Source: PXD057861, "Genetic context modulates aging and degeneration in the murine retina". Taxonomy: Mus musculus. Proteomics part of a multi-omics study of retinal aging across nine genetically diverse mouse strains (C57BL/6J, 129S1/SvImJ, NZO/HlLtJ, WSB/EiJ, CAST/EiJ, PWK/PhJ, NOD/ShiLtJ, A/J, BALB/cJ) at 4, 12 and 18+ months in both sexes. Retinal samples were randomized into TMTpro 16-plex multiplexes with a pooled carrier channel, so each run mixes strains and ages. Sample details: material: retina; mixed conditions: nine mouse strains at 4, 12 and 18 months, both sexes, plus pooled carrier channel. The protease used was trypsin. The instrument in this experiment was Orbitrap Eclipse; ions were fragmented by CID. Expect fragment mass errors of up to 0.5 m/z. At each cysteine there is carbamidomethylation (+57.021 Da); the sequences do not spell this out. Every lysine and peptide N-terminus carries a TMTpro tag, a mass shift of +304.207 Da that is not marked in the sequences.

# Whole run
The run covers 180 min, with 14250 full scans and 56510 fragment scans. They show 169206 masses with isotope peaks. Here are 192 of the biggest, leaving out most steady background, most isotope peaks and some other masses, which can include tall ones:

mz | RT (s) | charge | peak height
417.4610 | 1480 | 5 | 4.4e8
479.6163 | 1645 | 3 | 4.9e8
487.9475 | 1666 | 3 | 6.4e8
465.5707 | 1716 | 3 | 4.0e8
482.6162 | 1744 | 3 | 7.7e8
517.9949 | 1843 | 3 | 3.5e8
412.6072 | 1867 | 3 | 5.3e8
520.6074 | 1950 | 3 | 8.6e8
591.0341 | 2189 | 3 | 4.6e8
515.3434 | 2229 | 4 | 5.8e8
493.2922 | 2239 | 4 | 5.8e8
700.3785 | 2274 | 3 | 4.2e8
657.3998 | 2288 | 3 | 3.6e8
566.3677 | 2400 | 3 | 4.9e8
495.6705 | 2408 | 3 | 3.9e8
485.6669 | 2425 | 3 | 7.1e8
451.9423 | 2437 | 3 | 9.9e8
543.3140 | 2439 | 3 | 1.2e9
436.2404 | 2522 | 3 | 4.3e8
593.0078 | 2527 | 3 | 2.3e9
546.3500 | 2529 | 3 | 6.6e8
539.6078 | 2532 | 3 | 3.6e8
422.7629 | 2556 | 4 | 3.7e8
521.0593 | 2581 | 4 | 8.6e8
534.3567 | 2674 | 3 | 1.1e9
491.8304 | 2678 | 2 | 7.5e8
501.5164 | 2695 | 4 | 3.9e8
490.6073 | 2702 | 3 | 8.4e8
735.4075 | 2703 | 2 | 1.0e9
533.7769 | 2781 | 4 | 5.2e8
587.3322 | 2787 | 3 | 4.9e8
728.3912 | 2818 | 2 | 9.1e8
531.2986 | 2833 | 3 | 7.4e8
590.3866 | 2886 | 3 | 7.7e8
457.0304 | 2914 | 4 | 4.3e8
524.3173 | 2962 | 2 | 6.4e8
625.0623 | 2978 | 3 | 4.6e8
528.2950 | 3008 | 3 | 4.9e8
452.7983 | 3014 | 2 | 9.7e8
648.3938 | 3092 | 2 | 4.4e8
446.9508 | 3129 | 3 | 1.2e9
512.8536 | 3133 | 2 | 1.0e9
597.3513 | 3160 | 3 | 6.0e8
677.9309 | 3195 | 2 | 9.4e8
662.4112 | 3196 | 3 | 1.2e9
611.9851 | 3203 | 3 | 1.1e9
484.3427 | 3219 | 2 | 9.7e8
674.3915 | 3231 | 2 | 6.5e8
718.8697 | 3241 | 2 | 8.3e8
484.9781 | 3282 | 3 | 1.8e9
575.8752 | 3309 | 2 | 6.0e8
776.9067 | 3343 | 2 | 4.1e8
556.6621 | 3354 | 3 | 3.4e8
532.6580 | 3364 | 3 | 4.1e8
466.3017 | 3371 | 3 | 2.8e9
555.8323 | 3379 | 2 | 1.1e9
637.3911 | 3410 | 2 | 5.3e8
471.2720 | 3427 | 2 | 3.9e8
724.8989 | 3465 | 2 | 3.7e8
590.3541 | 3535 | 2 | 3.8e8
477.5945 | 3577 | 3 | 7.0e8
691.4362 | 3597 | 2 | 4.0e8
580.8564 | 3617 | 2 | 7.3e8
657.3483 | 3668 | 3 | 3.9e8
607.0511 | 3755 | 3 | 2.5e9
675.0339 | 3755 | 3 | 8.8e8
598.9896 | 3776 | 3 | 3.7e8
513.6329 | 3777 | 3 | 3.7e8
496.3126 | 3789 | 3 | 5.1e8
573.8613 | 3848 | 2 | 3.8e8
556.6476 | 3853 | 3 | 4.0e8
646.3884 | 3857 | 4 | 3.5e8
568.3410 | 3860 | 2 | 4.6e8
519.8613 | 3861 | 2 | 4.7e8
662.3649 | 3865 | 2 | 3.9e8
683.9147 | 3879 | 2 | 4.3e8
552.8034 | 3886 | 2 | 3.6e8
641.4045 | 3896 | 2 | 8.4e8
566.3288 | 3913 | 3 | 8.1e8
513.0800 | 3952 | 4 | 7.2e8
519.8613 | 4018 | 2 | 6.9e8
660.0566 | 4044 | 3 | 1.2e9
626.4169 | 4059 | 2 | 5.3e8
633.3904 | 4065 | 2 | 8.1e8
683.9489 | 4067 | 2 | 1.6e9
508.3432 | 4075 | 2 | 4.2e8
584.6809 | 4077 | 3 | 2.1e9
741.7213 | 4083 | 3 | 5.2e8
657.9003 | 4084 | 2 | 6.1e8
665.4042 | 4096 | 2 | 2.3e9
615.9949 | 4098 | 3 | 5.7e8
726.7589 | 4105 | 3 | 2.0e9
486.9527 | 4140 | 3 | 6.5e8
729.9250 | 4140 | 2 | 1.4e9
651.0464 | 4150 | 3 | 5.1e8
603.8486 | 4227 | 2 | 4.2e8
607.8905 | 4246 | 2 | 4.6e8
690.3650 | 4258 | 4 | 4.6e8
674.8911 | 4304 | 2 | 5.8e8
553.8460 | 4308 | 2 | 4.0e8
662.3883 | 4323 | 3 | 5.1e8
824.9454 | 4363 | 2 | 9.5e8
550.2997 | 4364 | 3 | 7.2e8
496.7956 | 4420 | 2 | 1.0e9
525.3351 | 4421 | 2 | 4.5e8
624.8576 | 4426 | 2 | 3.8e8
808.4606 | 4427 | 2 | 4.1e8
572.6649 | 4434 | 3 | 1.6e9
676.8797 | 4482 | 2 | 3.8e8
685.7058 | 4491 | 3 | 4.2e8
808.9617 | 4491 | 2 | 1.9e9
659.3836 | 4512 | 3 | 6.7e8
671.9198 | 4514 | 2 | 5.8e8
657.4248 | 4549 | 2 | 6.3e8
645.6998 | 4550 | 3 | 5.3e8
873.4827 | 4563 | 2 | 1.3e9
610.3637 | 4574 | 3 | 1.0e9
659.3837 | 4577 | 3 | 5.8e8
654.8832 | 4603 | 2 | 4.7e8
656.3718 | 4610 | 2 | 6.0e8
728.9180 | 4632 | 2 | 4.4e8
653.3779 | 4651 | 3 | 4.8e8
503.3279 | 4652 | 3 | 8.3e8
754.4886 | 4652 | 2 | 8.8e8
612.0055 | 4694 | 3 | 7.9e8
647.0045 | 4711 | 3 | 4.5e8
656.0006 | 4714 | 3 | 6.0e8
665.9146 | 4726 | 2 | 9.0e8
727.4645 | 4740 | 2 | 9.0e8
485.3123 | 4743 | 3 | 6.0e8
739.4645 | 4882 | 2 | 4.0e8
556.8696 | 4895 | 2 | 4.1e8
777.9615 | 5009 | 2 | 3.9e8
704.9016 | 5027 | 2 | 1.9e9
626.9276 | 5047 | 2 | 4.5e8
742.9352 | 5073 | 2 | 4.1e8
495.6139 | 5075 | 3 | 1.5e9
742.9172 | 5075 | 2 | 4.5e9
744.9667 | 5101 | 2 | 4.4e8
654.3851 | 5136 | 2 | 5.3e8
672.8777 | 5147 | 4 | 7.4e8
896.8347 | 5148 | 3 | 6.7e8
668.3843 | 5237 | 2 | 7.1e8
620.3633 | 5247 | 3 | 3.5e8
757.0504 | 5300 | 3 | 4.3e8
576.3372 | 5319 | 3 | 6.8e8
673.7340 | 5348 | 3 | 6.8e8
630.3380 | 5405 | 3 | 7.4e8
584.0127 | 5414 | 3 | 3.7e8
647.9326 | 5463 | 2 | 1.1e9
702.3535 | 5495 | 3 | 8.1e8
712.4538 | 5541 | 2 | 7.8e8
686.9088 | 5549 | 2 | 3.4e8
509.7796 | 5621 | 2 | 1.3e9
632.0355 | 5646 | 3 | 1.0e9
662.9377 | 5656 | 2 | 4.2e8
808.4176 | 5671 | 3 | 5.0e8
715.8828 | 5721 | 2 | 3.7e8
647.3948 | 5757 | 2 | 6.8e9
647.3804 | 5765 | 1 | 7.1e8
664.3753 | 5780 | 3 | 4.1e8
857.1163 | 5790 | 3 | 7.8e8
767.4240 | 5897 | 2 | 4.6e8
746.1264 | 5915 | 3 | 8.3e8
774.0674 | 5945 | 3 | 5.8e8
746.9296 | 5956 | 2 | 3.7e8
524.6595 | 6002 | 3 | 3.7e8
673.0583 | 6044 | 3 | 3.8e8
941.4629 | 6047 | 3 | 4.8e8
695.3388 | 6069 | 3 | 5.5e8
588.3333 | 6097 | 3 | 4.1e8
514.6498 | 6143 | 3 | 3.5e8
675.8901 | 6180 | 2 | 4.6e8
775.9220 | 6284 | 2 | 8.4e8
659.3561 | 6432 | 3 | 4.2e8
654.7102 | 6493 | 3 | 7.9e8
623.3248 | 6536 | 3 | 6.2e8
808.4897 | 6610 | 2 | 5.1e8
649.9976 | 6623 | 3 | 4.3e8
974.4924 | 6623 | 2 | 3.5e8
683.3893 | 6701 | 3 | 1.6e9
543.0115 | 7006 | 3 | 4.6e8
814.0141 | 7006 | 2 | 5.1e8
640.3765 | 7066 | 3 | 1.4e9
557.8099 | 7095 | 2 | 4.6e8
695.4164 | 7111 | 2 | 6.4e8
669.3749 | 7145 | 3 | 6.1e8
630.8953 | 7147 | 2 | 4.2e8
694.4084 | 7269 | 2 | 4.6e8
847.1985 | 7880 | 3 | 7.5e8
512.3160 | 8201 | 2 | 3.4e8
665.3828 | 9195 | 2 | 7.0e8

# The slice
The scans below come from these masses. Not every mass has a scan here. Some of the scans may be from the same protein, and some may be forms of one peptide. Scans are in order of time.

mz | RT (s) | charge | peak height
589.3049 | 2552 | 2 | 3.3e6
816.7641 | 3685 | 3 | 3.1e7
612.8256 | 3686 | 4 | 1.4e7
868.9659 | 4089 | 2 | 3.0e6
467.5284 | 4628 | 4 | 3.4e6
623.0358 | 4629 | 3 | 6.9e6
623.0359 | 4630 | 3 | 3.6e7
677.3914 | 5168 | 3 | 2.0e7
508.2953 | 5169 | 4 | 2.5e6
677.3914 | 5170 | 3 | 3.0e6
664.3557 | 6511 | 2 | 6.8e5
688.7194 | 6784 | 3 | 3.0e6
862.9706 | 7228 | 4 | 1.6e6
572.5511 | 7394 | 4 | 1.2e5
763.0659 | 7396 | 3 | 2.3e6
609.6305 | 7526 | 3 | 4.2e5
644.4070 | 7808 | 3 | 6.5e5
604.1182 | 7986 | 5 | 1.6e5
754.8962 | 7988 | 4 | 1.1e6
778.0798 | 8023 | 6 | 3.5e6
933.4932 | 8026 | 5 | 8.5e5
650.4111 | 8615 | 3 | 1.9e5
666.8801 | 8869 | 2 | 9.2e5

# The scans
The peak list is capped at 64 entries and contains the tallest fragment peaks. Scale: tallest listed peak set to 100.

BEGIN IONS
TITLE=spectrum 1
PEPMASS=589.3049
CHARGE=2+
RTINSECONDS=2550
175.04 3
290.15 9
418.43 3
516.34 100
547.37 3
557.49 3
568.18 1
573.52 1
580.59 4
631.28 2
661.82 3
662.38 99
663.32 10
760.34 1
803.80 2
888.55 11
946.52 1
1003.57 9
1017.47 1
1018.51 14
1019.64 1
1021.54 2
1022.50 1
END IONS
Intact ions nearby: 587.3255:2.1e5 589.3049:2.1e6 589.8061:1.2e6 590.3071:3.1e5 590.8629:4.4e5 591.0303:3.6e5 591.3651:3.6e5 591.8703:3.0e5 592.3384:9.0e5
Peak annotations: 175.04 = y1 +R, 290.15 = y2 +D, 516.34 = y4 +PE, 760.34 = y6 +ED, 418.43 = b1 +I, 547.37 = b2 +E, 662.38 = b3 +D, 888.55 = b5 +PE, 1003.57 = b6 +D, 580.59 = parent-H2O++, 663.32 = b3 M+1
Candidate sequences:
1) IEDPEDR (very strong)
Source protein: Calnexin (Canx, P35564)

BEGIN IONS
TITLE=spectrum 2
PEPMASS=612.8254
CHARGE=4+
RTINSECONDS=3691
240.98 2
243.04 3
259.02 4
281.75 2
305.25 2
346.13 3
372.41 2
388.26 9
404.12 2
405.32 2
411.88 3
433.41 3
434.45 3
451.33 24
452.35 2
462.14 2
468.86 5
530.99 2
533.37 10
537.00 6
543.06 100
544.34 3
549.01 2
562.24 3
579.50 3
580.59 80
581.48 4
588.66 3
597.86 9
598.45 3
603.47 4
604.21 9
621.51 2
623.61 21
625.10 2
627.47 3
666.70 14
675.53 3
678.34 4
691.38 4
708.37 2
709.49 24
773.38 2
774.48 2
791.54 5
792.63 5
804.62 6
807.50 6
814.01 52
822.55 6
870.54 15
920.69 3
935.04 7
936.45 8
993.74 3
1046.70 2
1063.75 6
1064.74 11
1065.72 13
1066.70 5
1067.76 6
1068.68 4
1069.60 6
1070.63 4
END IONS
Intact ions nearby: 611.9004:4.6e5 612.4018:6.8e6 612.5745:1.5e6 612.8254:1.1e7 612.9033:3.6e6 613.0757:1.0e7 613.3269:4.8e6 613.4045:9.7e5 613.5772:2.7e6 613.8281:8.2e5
Peak annotations: 451.33 = y1 +K, 580.59 = y2 +E, 709.49 = y3 +E, 822.55 = y4 +L, 678.34 = b3 +DEE, 807.50 = b4 +E, 936.45 = b5 +E, 1065.72 = b6 +E, 533.37 = b6++, 597.86 = b7++ +E, 814.01 = b8++ +K, 870.54 = b9++ +L, 935.04 = b10++ +E, 433.41 = y1-H2O, 804.62 = y4-H2O, 452.35 = y1 M+1, 581.48 = y2 M+1, 1066.70 = b6 M+1
Candidate sequences:
1) DEEEEEEKLEEK (very strong)
Source protein: Calnexin (Canx, P35564)

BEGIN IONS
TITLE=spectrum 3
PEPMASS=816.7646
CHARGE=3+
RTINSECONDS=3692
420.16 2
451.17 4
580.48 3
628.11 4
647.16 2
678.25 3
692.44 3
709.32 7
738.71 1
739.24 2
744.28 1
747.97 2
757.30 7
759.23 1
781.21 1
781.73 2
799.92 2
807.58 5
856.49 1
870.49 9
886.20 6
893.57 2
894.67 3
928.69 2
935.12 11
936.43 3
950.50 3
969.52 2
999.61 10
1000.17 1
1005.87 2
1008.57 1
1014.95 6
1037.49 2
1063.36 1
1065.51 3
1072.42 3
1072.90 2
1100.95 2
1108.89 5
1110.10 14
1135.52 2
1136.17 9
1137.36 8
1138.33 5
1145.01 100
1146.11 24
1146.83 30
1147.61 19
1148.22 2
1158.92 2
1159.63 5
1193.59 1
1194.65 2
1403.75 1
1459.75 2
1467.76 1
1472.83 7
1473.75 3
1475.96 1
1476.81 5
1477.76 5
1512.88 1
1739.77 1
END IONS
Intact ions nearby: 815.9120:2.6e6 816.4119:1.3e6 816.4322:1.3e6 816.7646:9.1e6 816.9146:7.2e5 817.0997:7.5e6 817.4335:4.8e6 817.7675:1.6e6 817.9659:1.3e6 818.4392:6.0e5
Same neutral mass as scan 2, at another charge and at about the same time. The peaks in common include that scan's b4, b5, b6, b9++, b10++, y1, y2 and y3.
Peak annotations: 451.17 = y1 +K, 580.48 = y2 +E, 709.32 = y3 +E, 1512.88 = y7, 757.30 = y7++, 886.20 = y9++ +EE, 950.50 = y10++ +E, 1014.95 = y11++ +E, 420.16 = b1 +D, 678.25 = b3 +EE, 807.58 = b4 +E, 936.43 = b5 +E, 1065.51 = b6 +E, 1194.65 = b7 +E, 870.49 = b9++ +KL, 935.12 = b10++ +E, 999.61 = b11++ +E
Candidate sequences:
1) DEEEEEEKLEEK (very strong)
Source protein: Calnexin (Canx, P35564)

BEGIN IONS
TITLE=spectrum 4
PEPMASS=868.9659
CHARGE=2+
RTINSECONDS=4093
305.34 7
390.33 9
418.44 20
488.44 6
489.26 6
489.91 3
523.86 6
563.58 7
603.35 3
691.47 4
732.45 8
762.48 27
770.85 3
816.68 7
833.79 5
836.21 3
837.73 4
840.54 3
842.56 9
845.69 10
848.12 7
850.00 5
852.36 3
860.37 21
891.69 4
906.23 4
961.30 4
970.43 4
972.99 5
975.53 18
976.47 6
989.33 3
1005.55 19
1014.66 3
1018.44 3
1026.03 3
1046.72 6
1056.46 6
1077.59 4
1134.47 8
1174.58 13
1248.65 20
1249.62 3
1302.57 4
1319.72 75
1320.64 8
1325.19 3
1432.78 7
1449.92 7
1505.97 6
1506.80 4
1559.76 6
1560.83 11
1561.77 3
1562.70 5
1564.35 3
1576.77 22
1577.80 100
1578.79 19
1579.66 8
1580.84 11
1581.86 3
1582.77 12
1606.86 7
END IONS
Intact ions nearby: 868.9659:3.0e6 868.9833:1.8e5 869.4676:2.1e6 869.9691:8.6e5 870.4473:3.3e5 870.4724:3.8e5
Peak annotations: 691.47 = y5, 762.48 = y6 +A, 1005.55 = y8 +NE, 1248.65 = y10 +NE, 1319.72 = y11 +A, 418.44 = b1 +I, 489.26 = b2 +A, 603.35 = b3 +N, 732.45 = b4 +E, 975.53 = b6 +NE, 1046.72 = b7 +A, 1174.58 = b8 +Q, 1449.92 = b10 +FQ, 1302.57 = y11-NH3, 1432.78 = b10-NH3, 390.33 = a1, 976.47 = b6 M+1, 1249.62 = y10 M+1, 1320.64 = y11 M+1
Candidate sequences:
1) IANENEAQFQIR (very strong)
Source protein: AP-1 complex subunit beta-1 (Ap1b1, O35643)

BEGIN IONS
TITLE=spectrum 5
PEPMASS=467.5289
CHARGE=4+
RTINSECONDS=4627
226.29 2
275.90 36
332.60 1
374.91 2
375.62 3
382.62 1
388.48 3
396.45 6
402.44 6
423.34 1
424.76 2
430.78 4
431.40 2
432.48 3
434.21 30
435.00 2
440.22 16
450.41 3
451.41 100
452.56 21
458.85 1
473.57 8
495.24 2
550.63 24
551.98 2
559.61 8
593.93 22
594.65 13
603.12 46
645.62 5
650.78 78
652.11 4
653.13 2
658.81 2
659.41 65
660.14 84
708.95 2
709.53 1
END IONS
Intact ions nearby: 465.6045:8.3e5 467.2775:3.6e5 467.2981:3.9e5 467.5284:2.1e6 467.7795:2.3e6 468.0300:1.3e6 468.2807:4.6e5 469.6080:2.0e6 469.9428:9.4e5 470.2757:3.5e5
Peak annotations: 451.41 = y1 +K, 275.90 = y2++ +V, 440.22 = y5++ +ESL, 559.61 = b7++, 603.12 = b8++ +S, 659.41 = b9++ +L, 645.62 = y3-H2O, 593.93 = b8-H2O++, 650.78 = b9-H2O++, 550.63 = y2 or b7-H2O++
Candidate sequences:
1) FAHTNIESLVK (very strong)
Source protein: Protein disulfide-isomerase A3 (Pdia3, P27773)

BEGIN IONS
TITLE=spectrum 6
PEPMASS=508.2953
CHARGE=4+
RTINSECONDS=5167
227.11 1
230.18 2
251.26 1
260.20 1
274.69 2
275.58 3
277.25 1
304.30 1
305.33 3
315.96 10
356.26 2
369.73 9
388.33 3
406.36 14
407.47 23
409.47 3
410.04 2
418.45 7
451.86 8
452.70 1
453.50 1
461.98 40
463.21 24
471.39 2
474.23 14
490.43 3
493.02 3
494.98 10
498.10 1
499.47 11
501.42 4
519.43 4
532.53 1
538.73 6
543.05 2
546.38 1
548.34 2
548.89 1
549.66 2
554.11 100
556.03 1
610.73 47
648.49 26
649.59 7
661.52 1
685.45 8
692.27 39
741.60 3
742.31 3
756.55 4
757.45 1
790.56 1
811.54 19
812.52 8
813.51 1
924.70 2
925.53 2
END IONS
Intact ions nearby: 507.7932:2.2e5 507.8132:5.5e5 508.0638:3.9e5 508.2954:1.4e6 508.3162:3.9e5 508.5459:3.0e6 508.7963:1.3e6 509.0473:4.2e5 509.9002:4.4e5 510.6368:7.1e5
Peak annotations: 409.47 = y4++, 474.23 = y5++ +E, 554.11 = y6++ +C, 369.73 = y6+++, 610.73 = y7++ +L, 407.47 = y7+++, 692.27 = y8++ +Y, 461.98 = y8+++, 756.55 = y9++ +E, 418.45 = b1 +I, 519.43 = b2 +T, 648.49 = b3 +E, 811.54 = b4 +Y, 406.36 = b4++, 543.05 = b6++ +LC, 501.42 = b2-H2O, 649.59 = b3 M+1, 812.52 = b4 M+1
Candidate sequences:
1) ITEYLCEPLRK (very strong)
Source protein: AP-1 complex subunit beta-1 (Ap1b1, O35643) (or a close relative)

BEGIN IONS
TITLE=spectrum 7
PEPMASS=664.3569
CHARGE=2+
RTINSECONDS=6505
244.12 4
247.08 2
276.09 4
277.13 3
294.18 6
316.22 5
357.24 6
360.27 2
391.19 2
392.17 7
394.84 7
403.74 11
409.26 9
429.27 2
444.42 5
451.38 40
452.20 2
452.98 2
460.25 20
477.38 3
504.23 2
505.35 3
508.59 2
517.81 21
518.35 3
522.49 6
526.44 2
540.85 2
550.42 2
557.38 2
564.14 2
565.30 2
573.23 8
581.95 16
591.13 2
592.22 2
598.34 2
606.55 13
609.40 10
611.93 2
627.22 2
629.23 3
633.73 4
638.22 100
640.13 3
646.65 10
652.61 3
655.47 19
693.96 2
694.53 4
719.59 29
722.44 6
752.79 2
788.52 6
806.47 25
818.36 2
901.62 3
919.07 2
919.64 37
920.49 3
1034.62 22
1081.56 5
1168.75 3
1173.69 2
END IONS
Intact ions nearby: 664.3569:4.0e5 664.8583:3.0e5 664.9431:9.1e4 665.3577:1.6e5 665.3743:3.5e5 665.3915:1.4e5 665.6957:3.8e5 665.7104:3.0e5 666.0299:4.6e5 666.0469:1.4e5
Peak annotations: 294.18 = y2 +QF, 409.26 = y3 +D, 609.40 = y5 +SL, 722.44 = y6 +L, 477.38 = b2 +TA, 606.55 = b3 +E, 719.59 = b4 +L, 806.47 = b5 +S, 919.64 = b6 +L, 1034.62 = b7 +D, 392.17 = y3-NH3, 504.23 = y4-H2O, 505.35 = y4-NH3, 788.52 = b5-H2O, 901.62 = b6-H2O, 655.47 = parent-H2O++, 920.49 = b6 M+1
Candidate sequences:
1) TAELSLDQF (very strong)
Source protein: Calnexin (Canx, P35564)

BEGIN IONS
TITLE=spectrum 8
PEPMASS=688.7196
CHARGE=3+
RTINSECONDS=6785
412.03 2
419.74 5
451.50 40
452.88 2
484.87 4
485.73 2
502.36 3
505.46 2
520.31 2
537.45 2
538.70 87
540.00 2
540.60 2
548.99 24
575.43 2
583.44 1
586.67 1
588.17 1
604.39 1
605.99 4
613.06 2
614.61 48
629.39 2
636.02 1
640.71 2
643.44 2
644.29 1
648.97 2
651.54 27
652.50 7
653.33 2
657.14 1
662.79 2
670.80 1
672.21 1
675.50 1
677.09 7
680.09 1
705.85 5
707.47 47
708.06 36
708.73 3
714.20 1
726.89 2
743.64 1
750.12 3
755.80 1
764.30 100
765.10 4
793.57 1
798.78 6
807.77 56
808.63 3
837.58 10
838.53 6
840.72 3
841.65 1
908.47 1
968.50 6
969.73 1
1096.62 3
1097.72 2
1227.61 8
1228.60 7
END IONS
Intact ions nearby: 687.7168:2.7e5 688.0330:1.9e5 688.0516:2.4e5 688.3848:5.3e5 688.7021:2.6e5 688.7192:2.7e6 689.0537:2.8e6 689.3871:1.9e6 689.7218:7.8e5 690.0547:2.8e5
Peak annotations: 451.50 = y1 +K, 538.70 = y2 +S, 651.54 = y3 +I, 837.58 = y4 +W, 840.72 = b5, 1227.61 = b8 +QQM, 614.61 = b8++, 707.47 = b9++ +W, 764.30 = b10++ +I, 807.77 = b11++ +S, 548.99 = y6++ or b7++, 652.50 = y3 M+1, 838.53 = y4 M+1, 841.65 = b5 M+1, 1228.60 = b8 M+1
Candidate sequences:
1) SLSTFQQMWISK (very strong)
Source protein: Actin, cytoplasmic 2 (Actg1, P63260) (or a close relative)

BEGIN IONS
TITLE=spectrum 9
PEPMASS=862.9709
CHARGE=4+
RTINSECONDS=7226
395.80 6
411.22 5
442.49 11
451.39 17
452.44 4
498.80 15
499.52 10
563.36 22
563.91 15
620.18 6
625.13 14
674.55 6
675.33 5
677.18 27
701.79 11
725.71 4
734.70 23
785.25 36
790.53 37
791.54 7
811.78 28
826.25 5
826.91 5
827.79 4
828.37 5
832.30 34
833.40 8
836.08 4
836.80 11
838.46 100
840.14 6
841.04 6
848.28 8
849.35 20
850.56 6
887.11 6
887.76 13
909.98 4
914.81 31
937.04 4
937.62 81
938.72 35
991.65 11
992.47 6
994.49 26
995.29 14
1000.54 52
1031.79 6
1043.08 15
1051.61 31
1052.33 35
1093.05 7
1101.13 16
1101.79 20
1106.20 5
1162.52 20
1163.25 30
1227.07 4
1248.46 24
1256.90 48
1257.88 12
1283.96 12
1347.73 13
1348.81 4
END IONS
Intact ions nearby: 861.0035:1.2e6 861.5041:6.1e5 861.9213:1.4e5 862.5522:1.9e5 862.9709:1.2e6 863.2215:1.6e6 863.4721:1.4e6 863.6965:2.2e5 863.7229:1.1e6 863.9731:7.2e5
Peak annotations: 451.39 = y1 +K, 442.49 = y2++ +K, 563.36 = y4++ +EL, 620.18 = y5++ +L, 677.18 = y6++ +N, 785.25 = y8++ +TD, 849.35 = y9++ +Q, 914.81 = y10++ +M, 994.49 = y11++ +C, 1051.61 = y12++ +N, 701.79 = y12+++, 1101.13 = y13++ +V, 1256.90 = y16++ +PDV, 838.46 = y16+++, 790.53 = b5, 937.62 = b6 +F, 625.13 = b9++ +PDV, 1347.73 = b10 +V, 811.78 = b12++ +NC, 991.65 = b15++ +MQT, 1106.20 = b17++ +DN, 1162.52 = b18++ +L, 1227.07 = b19++ +E, 1283.96 = b20++ +L, 734.70 = y7++ or y13+++, 452.44 = y1 M+1, 791.54 = b5 M+1, 938.72 = b6 M+1, 1348.81 = b10 M+1
Candidate sequences:
1) DVSALFPDVVNCMQTDNLELKK (very strong)
Source protein: AP-1 complex subunit beta-1 (Ap1b1, O35643)

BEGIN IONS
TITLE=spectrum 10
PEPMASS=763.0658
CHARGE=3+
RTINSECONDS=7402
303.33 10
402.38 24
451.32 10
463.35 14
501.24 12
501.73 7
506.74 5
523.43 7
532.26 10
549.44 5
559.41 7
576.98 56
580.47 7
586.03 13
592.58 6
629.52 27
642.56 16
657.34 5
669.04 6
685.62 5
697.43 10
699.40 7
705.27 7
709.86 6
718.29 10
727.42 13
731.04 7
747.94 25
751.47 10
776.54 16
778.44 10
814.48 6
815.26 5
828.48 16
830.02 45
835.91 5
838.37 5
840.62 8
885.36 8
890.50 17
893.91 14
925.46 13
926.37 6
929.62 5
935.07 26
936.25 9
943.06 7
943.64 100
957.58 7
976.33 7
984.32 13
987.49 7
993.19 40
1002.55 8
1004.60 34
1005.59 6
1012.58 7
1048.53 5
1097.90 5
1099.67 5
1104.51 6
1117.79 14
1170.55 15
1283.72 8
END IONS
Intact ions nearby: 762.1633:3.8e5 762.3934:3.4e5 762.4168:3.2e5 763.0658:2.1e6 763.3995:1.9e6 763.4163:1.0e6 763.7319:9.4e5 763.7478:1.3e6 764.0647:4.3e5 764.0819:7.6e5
Peak annotations: 303.33 = y2 +QR, 402.38 = y3 +V, 501.24 = y4 +V, 629.52 = y5 +Q, 776.54 = y6 +F, 890.50 = y7 +N, 1004.60 = y8 +N, 1117.79 = y9 +L, 559.41 = y9++, 549.44 = b2 +LM, 778.44 = b4 +ND, 925.46 = b5 +F, 463.35 = b5++, 1012.58 = b6 +S, 1099.67 = b7 +S, 1170.55 = b8 +A, 586.03 = b8++, 1283.72 = b9 +L, 642.56 = b9++, 699.40 = b10++ +N, 830.02 = b12++ +NF, 893.91 = b13++ +Q, 943.64 = b14++ +V, 993.19 = b15++ +V, 576.98 = b8-H2O++, 984.32 = b15-H2O++, 926.37 = b5 M+1, 1005.59 = y8 M+1
Candidate sequences:
1) LMNDFSSALNNFQVVQR (very strong)
Source protein: Syntaxin-12 (Stx12, Q9ER00)

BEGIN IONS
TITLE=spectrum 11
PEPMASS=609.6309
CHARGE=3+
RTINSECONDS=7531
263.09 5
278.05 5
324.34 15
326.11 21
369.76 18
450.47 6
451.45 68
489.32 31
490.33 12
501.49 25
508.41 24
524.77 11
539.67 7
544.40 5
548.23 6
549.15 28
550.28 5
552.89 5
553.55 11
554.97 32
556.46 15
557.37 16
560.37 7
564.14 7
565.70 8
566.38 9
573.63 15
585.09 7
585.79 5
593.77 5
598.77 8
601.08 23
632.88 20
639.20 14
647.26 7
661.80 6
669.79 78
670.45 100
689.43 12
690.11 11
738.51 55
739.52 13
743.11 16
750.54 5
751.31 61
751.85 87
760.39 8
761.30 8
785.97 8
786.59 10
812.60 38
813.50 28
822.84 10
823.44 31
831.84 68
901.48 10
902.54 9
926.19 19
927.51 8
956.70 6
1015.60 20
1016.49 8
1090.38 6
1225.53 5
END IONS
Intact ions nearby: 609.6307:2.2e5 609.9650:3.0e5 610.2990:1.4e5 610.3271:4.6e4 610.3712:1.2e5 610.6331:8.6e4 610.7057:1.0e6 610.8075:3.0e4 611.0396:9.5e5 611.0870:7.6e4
Peak annotations: nothing assigned
Candidate sequences: no confident match

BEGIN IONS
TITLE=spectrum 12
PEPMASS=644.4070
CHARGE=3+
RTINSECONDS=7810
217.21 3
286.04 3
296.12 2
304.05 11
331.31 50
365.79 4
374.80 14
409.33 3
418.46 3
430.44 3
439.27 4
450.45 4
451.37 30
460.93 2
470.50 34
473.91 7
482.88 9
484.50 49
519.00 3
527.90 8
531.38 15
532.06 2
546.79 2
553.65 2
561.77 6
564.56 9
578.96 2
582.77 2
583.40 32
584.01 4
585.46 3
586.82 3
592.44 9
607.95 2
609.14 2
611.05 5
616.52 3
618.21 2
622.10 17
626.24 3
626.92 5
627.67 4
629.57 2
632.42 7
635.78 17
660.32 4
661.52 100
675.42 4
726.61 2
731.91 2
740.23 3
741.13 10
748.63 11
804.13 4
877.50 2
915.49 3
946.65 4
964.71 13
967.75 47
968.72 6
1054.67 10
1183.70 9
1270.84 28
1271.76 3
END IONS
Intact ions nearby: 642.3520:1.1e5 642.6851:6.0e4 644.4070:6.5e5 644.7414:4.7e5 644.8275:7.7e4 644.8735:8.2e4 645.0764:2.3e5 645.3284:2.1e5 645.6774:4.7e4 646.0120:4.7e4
Peak annotations: 451.37 = y1 +K, 564.56 = y2 +I, 661.52 = y3 +P, 331.31 = y3++, 748.63 = y4 +S, 374.80 = y4++, 877.50 = y5 +E, 439.27 = y5++, 964.71 = y6 +S, 482.88 = y6++, 418.46 = b1 +I, 531.38 = b2 +I, 967.75 = b6, 484.50 = b6++, 1054.67 = b7 +S, 527.90 = b7++, 1183.70 = b8 +E, 592.44 = b8++, 1270.84 = b9 +S, 741.13 = b11++ +PI, 946.65 = y6-H2O, 519.00 = b7-H2O++, 583.40 = b8-H2O++, 616.52 = a3, 968.72 = b6 M+1, 1271.76 = b9 M+1
Candidate sequences:
1) IILD(-18.01)LISESPIK (moderate)
Source protein: Heterogeneous nuclear ribonucleoprotein K (Hnrnpk, P61979), if the peptide is right

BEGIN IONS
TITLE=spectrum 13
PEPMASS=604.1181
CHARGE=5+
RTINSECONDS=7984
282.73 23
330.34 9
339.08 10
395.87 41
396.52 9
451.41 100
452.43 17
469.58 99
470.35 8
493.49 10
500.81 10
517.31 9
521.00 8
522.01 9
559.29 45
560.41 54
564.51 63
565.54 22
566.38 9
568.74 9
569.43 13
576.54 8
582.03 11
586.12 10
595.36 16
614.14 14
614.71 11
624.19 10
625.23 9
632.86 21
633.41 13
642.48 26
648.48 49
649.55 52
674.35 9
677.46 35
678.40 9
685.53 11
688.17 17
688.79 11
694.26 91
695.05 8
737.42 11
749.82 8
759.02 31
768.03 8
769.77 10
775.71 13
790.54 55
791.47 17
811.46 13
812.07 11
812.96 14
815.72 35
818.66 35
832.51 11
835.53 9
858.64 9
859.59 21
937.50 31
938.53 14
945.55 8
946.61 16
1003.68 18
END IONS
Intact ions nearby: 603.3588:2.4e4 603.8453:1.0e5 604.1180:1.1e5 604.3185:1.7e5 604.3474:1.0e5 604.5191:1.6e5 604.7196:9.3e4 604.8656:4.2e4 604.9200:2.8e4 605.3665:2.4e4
Against scan 9, the neutral mass is about 432.30 Da lighter. Shared peaks include that scan's b5, b6, b12++ and y1. Shifted by that mass, divided by the ion's charge: that scan's y12++ to 835.53 (y11++ here).
Peak annotations: 451.41 = y1 +K, 564.51 = y2 +L, 282.73 = y2++, 835.53 = y11++, 677.46 = b4, 790.54 = b5 +L, 937.50 = b6 +F, 674.35 = b10++, 811.46 = b12++ +NC, 452.43 = y1 M+1, 565.54 = y2 M+1, 678.40 = b4 M+1, 791.47 = b5 M+1, 938.53 = b6 M+1
Candidate sequences:
1) DVSALFPDVVNCMQTDNLELK (strong)
Source protein: AP-1 complex subunit beta-1 (Ap1b1, O35643)

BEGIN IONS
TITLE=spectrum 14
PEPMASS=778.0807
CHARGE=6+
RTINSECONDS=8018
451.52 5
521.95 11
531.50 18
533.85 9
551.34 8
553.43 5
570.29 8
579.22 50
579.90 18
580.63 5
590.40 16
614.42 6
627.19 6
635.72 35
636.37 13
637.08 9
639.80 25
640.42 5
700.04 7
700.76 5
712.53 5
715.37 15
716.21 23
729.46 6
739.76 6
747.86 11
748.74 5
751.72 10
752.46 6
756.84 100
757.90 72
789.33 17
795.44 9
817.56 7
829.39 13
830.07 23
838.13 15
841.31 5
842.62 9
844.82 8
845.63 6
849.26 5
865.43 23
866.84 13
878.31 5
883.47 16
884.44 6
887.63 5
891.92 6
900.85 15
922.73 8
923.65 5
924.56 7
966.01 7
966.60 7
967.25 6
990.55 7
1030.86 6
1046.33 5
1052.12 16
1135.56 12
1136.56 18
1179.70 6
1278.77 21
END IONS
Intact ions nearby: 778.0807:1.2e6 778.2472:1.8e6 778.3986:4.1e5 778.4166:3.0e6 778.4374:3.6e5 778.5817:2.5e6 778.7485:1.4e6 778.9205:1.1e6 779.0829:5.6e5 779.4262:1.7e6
Peak annotations: 451.52 = y1 +K, 614.42 = y2 +Y, 521.95 = y5++ +YQH, 715.37 = y8++ +CLN, 829.39 = y10++ +VE, 922.73 = y12++ +DA, 966.01 = y13++ +S, 1135.56 = y16++ +PLE, 838.13 = y18+++ +QL, 866.84 = y19+++ +S, 531.50 = b2 +II, 729.46 = b4 +PT, 842.62 = b5 +L, 756.84 = b11++, 579.22 = y6++ or b8++, 635.72 = y7++ or b9++
Candidate sequences:
1) IIPTLEEGLQLPSPTATSQLPLESDAVECLNYQHYK (very strong)
Source protein: Heterogeneous nuclear ribonucleoprotein K (Hnrnpk, P61979)

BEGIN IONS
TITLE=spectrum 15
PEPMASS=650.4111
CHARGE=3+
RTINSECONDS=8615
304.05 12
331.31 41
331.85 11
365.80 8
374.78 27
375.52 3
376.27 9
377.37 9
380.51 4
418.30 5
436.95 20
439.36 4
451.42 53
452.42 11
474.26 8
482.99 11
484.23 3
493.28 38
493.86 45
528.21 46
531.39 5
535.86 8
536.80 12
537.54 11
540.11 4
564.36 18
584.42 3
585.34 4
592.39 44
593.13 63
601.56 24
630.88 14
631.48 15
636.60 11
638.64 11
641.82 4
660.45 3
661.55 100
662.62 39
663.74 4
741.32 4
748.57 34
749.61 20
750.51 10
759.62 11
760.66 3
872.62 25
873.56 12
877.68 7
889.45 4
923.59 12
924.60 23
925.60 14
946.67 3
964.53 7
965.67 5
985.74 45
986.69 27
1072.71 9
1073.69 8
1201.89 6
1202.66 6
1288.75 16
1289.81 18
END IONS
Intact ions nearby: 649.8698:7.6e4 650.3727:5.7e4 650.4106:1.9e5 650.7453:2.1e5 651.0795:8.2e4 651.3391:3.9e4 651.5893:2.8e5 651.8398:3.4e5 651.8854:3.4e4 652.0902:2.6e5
Peak annotations: 451.42 = y1 +K, 564.36 = y2 +I, 661.55 = y3 +P, 331.31 = y3++, 748.57 = y4 +S, 374.78 = y4++, 877.68 = y5 +E, 439.36 = y5++, 964.53 = y6 +S, 482.99 = y6++, 418.30 = b1 +I, 531.39 = b2 +I, 759.62 = b4 +LD, 872.62 = b5 +L, 436.95 = b5++, 985.74 = b6 +I, 493.28 = b6++, 1072.71 = b7 +S, 536.80 = b7++, 1201.89 = b8 +E, 601.56 = b8++, 1288.75 = b9 +S, 946.67 = y6-H2O, 528.21 = b7-H2O++, 592.39 = b8-H2O++, 452.42 = y1 M+1, 662.62 = y3 M+1, 749.61 = y4 M+1, 760.66 = b4 M+1, 873.56 = b5 M+1, 965.67 = y6 M+1, 986.69 = b6 M+1
Candidate sequences:
1) IILDLISESPIK (very strong)
Source protein: Heterogeneous nuclear ribonucleoprotein K (Hnrnpk, P61979)

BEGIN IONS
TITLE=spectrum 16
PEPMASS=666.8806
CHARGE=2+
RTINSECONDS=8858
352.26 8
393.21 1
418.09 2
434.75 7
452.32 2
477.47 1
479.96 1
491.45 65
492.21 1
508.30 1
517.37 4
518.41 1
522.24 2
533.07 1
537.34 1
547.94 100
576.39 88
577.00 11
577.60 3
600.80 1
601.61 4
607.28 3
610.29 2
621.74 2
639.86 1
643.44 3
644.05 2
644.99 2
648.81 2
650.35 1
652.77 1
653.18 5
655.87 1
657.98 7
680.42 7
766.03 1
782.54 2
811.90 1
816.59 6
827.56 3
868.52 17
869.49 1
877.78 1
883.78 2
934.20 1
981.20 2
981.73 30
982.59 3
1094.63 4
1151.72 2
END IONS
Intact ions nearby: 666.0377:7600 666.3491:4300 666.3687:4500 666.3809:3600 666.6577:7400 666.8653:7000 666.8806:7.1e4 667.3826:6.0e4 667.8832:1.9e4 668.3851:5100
Peak annotations: 352.26 = y3 +LGY, 653.18 = y6 +MGL, 816.59 = y7 +Y, 517.37 = b2 +LV, 680.42 = b3 +Y, 868.52 = b5 +MG, 981.73 = b6 +L, 1094.63 = b7 +L, 1151.72 = b8 +G, 657.98 = parent-H2O++, 518.41 = b2 M+1, 869.49 = b5 M+1, 982.59 = b6 M+1
Candidate sequences:
1) LVYMGLLGY (very strong)
Source protein: NADH dehydrogenase [ubiquinone] 1 subunit C2 (Ndufc2, Q9CQ54)

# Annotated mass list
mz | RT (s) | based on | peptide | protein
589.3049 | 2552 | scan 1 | IEDPEDR | Canx
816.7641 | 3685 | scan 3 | DEEEEEEKLEEK | Canx
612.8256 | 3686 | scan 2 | DEEEEEEKLEEK | Canx
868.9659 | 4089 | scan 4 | IANENEAQFQIR | Ap1b1
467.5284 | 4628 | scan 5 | FAHTNIESLVK | Pdia3
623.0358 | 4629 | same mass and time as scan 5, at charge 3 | FAHTNIESLVK | Pdia3
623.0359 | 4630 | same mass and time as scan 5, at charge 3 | FAHTNIESLVK | Pdia3
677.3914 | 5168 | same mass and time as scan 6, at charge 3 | ITEYLCEPLRK | Ap1b1 (or a close relative)
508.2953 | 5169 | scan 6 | ITEYLCEPLRK | Ap1b1 (or a close relative)
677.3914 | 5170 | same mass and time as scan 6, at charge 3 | ITEYLCEPLRK | Ap1b1 (or a close relative)
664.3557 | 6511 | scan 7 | TAELSLDQF | Canx
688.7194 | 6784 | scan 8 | SLSTFQQMWISK | Actg1 (or a close relative)
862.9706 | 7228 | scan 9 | DVSALFPDVVNCMQTDNLELKK | Ap1b1
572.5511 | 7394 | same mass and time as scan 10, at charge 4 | LMNDFSSALNNFQVVQR | Stx12
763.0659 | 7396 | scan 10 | LMNDFSSALNNFQVVQR | Stx12
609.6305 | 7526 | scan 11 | unlabelled | -
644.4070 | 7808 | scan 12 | IILD(-18.01)LISESPIK (uncertain) | Hnrnpk, if the peptide is right
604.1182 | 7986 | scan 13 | DVSALFPDVVNCMQTDNLELK | Ap1b1
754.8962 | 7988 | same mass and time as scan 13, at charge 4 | DVSALFPDVVNCMQTDNLELK | Ap1b1
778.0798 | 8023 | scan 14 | IIPTLEEGLQLPSPTATSQLPLESDAVECLNYQHYK | Hnrnpk
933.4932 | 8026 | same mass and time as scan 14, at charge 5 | IIPTLEEGLQLPSPTATSQLPLESDAVECLNYQHYK | Hnrnpk
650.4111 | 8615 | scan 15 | IILDLISESPIK | Hnrnpk
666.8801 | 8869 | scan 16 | LVYMGLLGY | Ndufc2

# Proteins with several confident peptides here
- Scans 1, 2, 3 and 7: 3 peptides of Calnexin (Canx, P35564). These scans cover residues 172-180, 277-283 and 539-550 of its 591 residues.
- Scans 4, 6, 9 and 13: 4 peptides of AP-1 complex subunit beta-1 (Ap1b1, O35643). These scans cover residues 46-67, 118-128 and 850-861 of its 943 residues. 1 of the peptides could also come from a close relative.
- Scans 14 and 15: 2 peptides of Heterogeneous nuclear ribonucleoprotein K (Hnrnpk, P61979). These scans cover residues 104-139 and 208-219 of its 463 residues. Scan 12 may belong here too.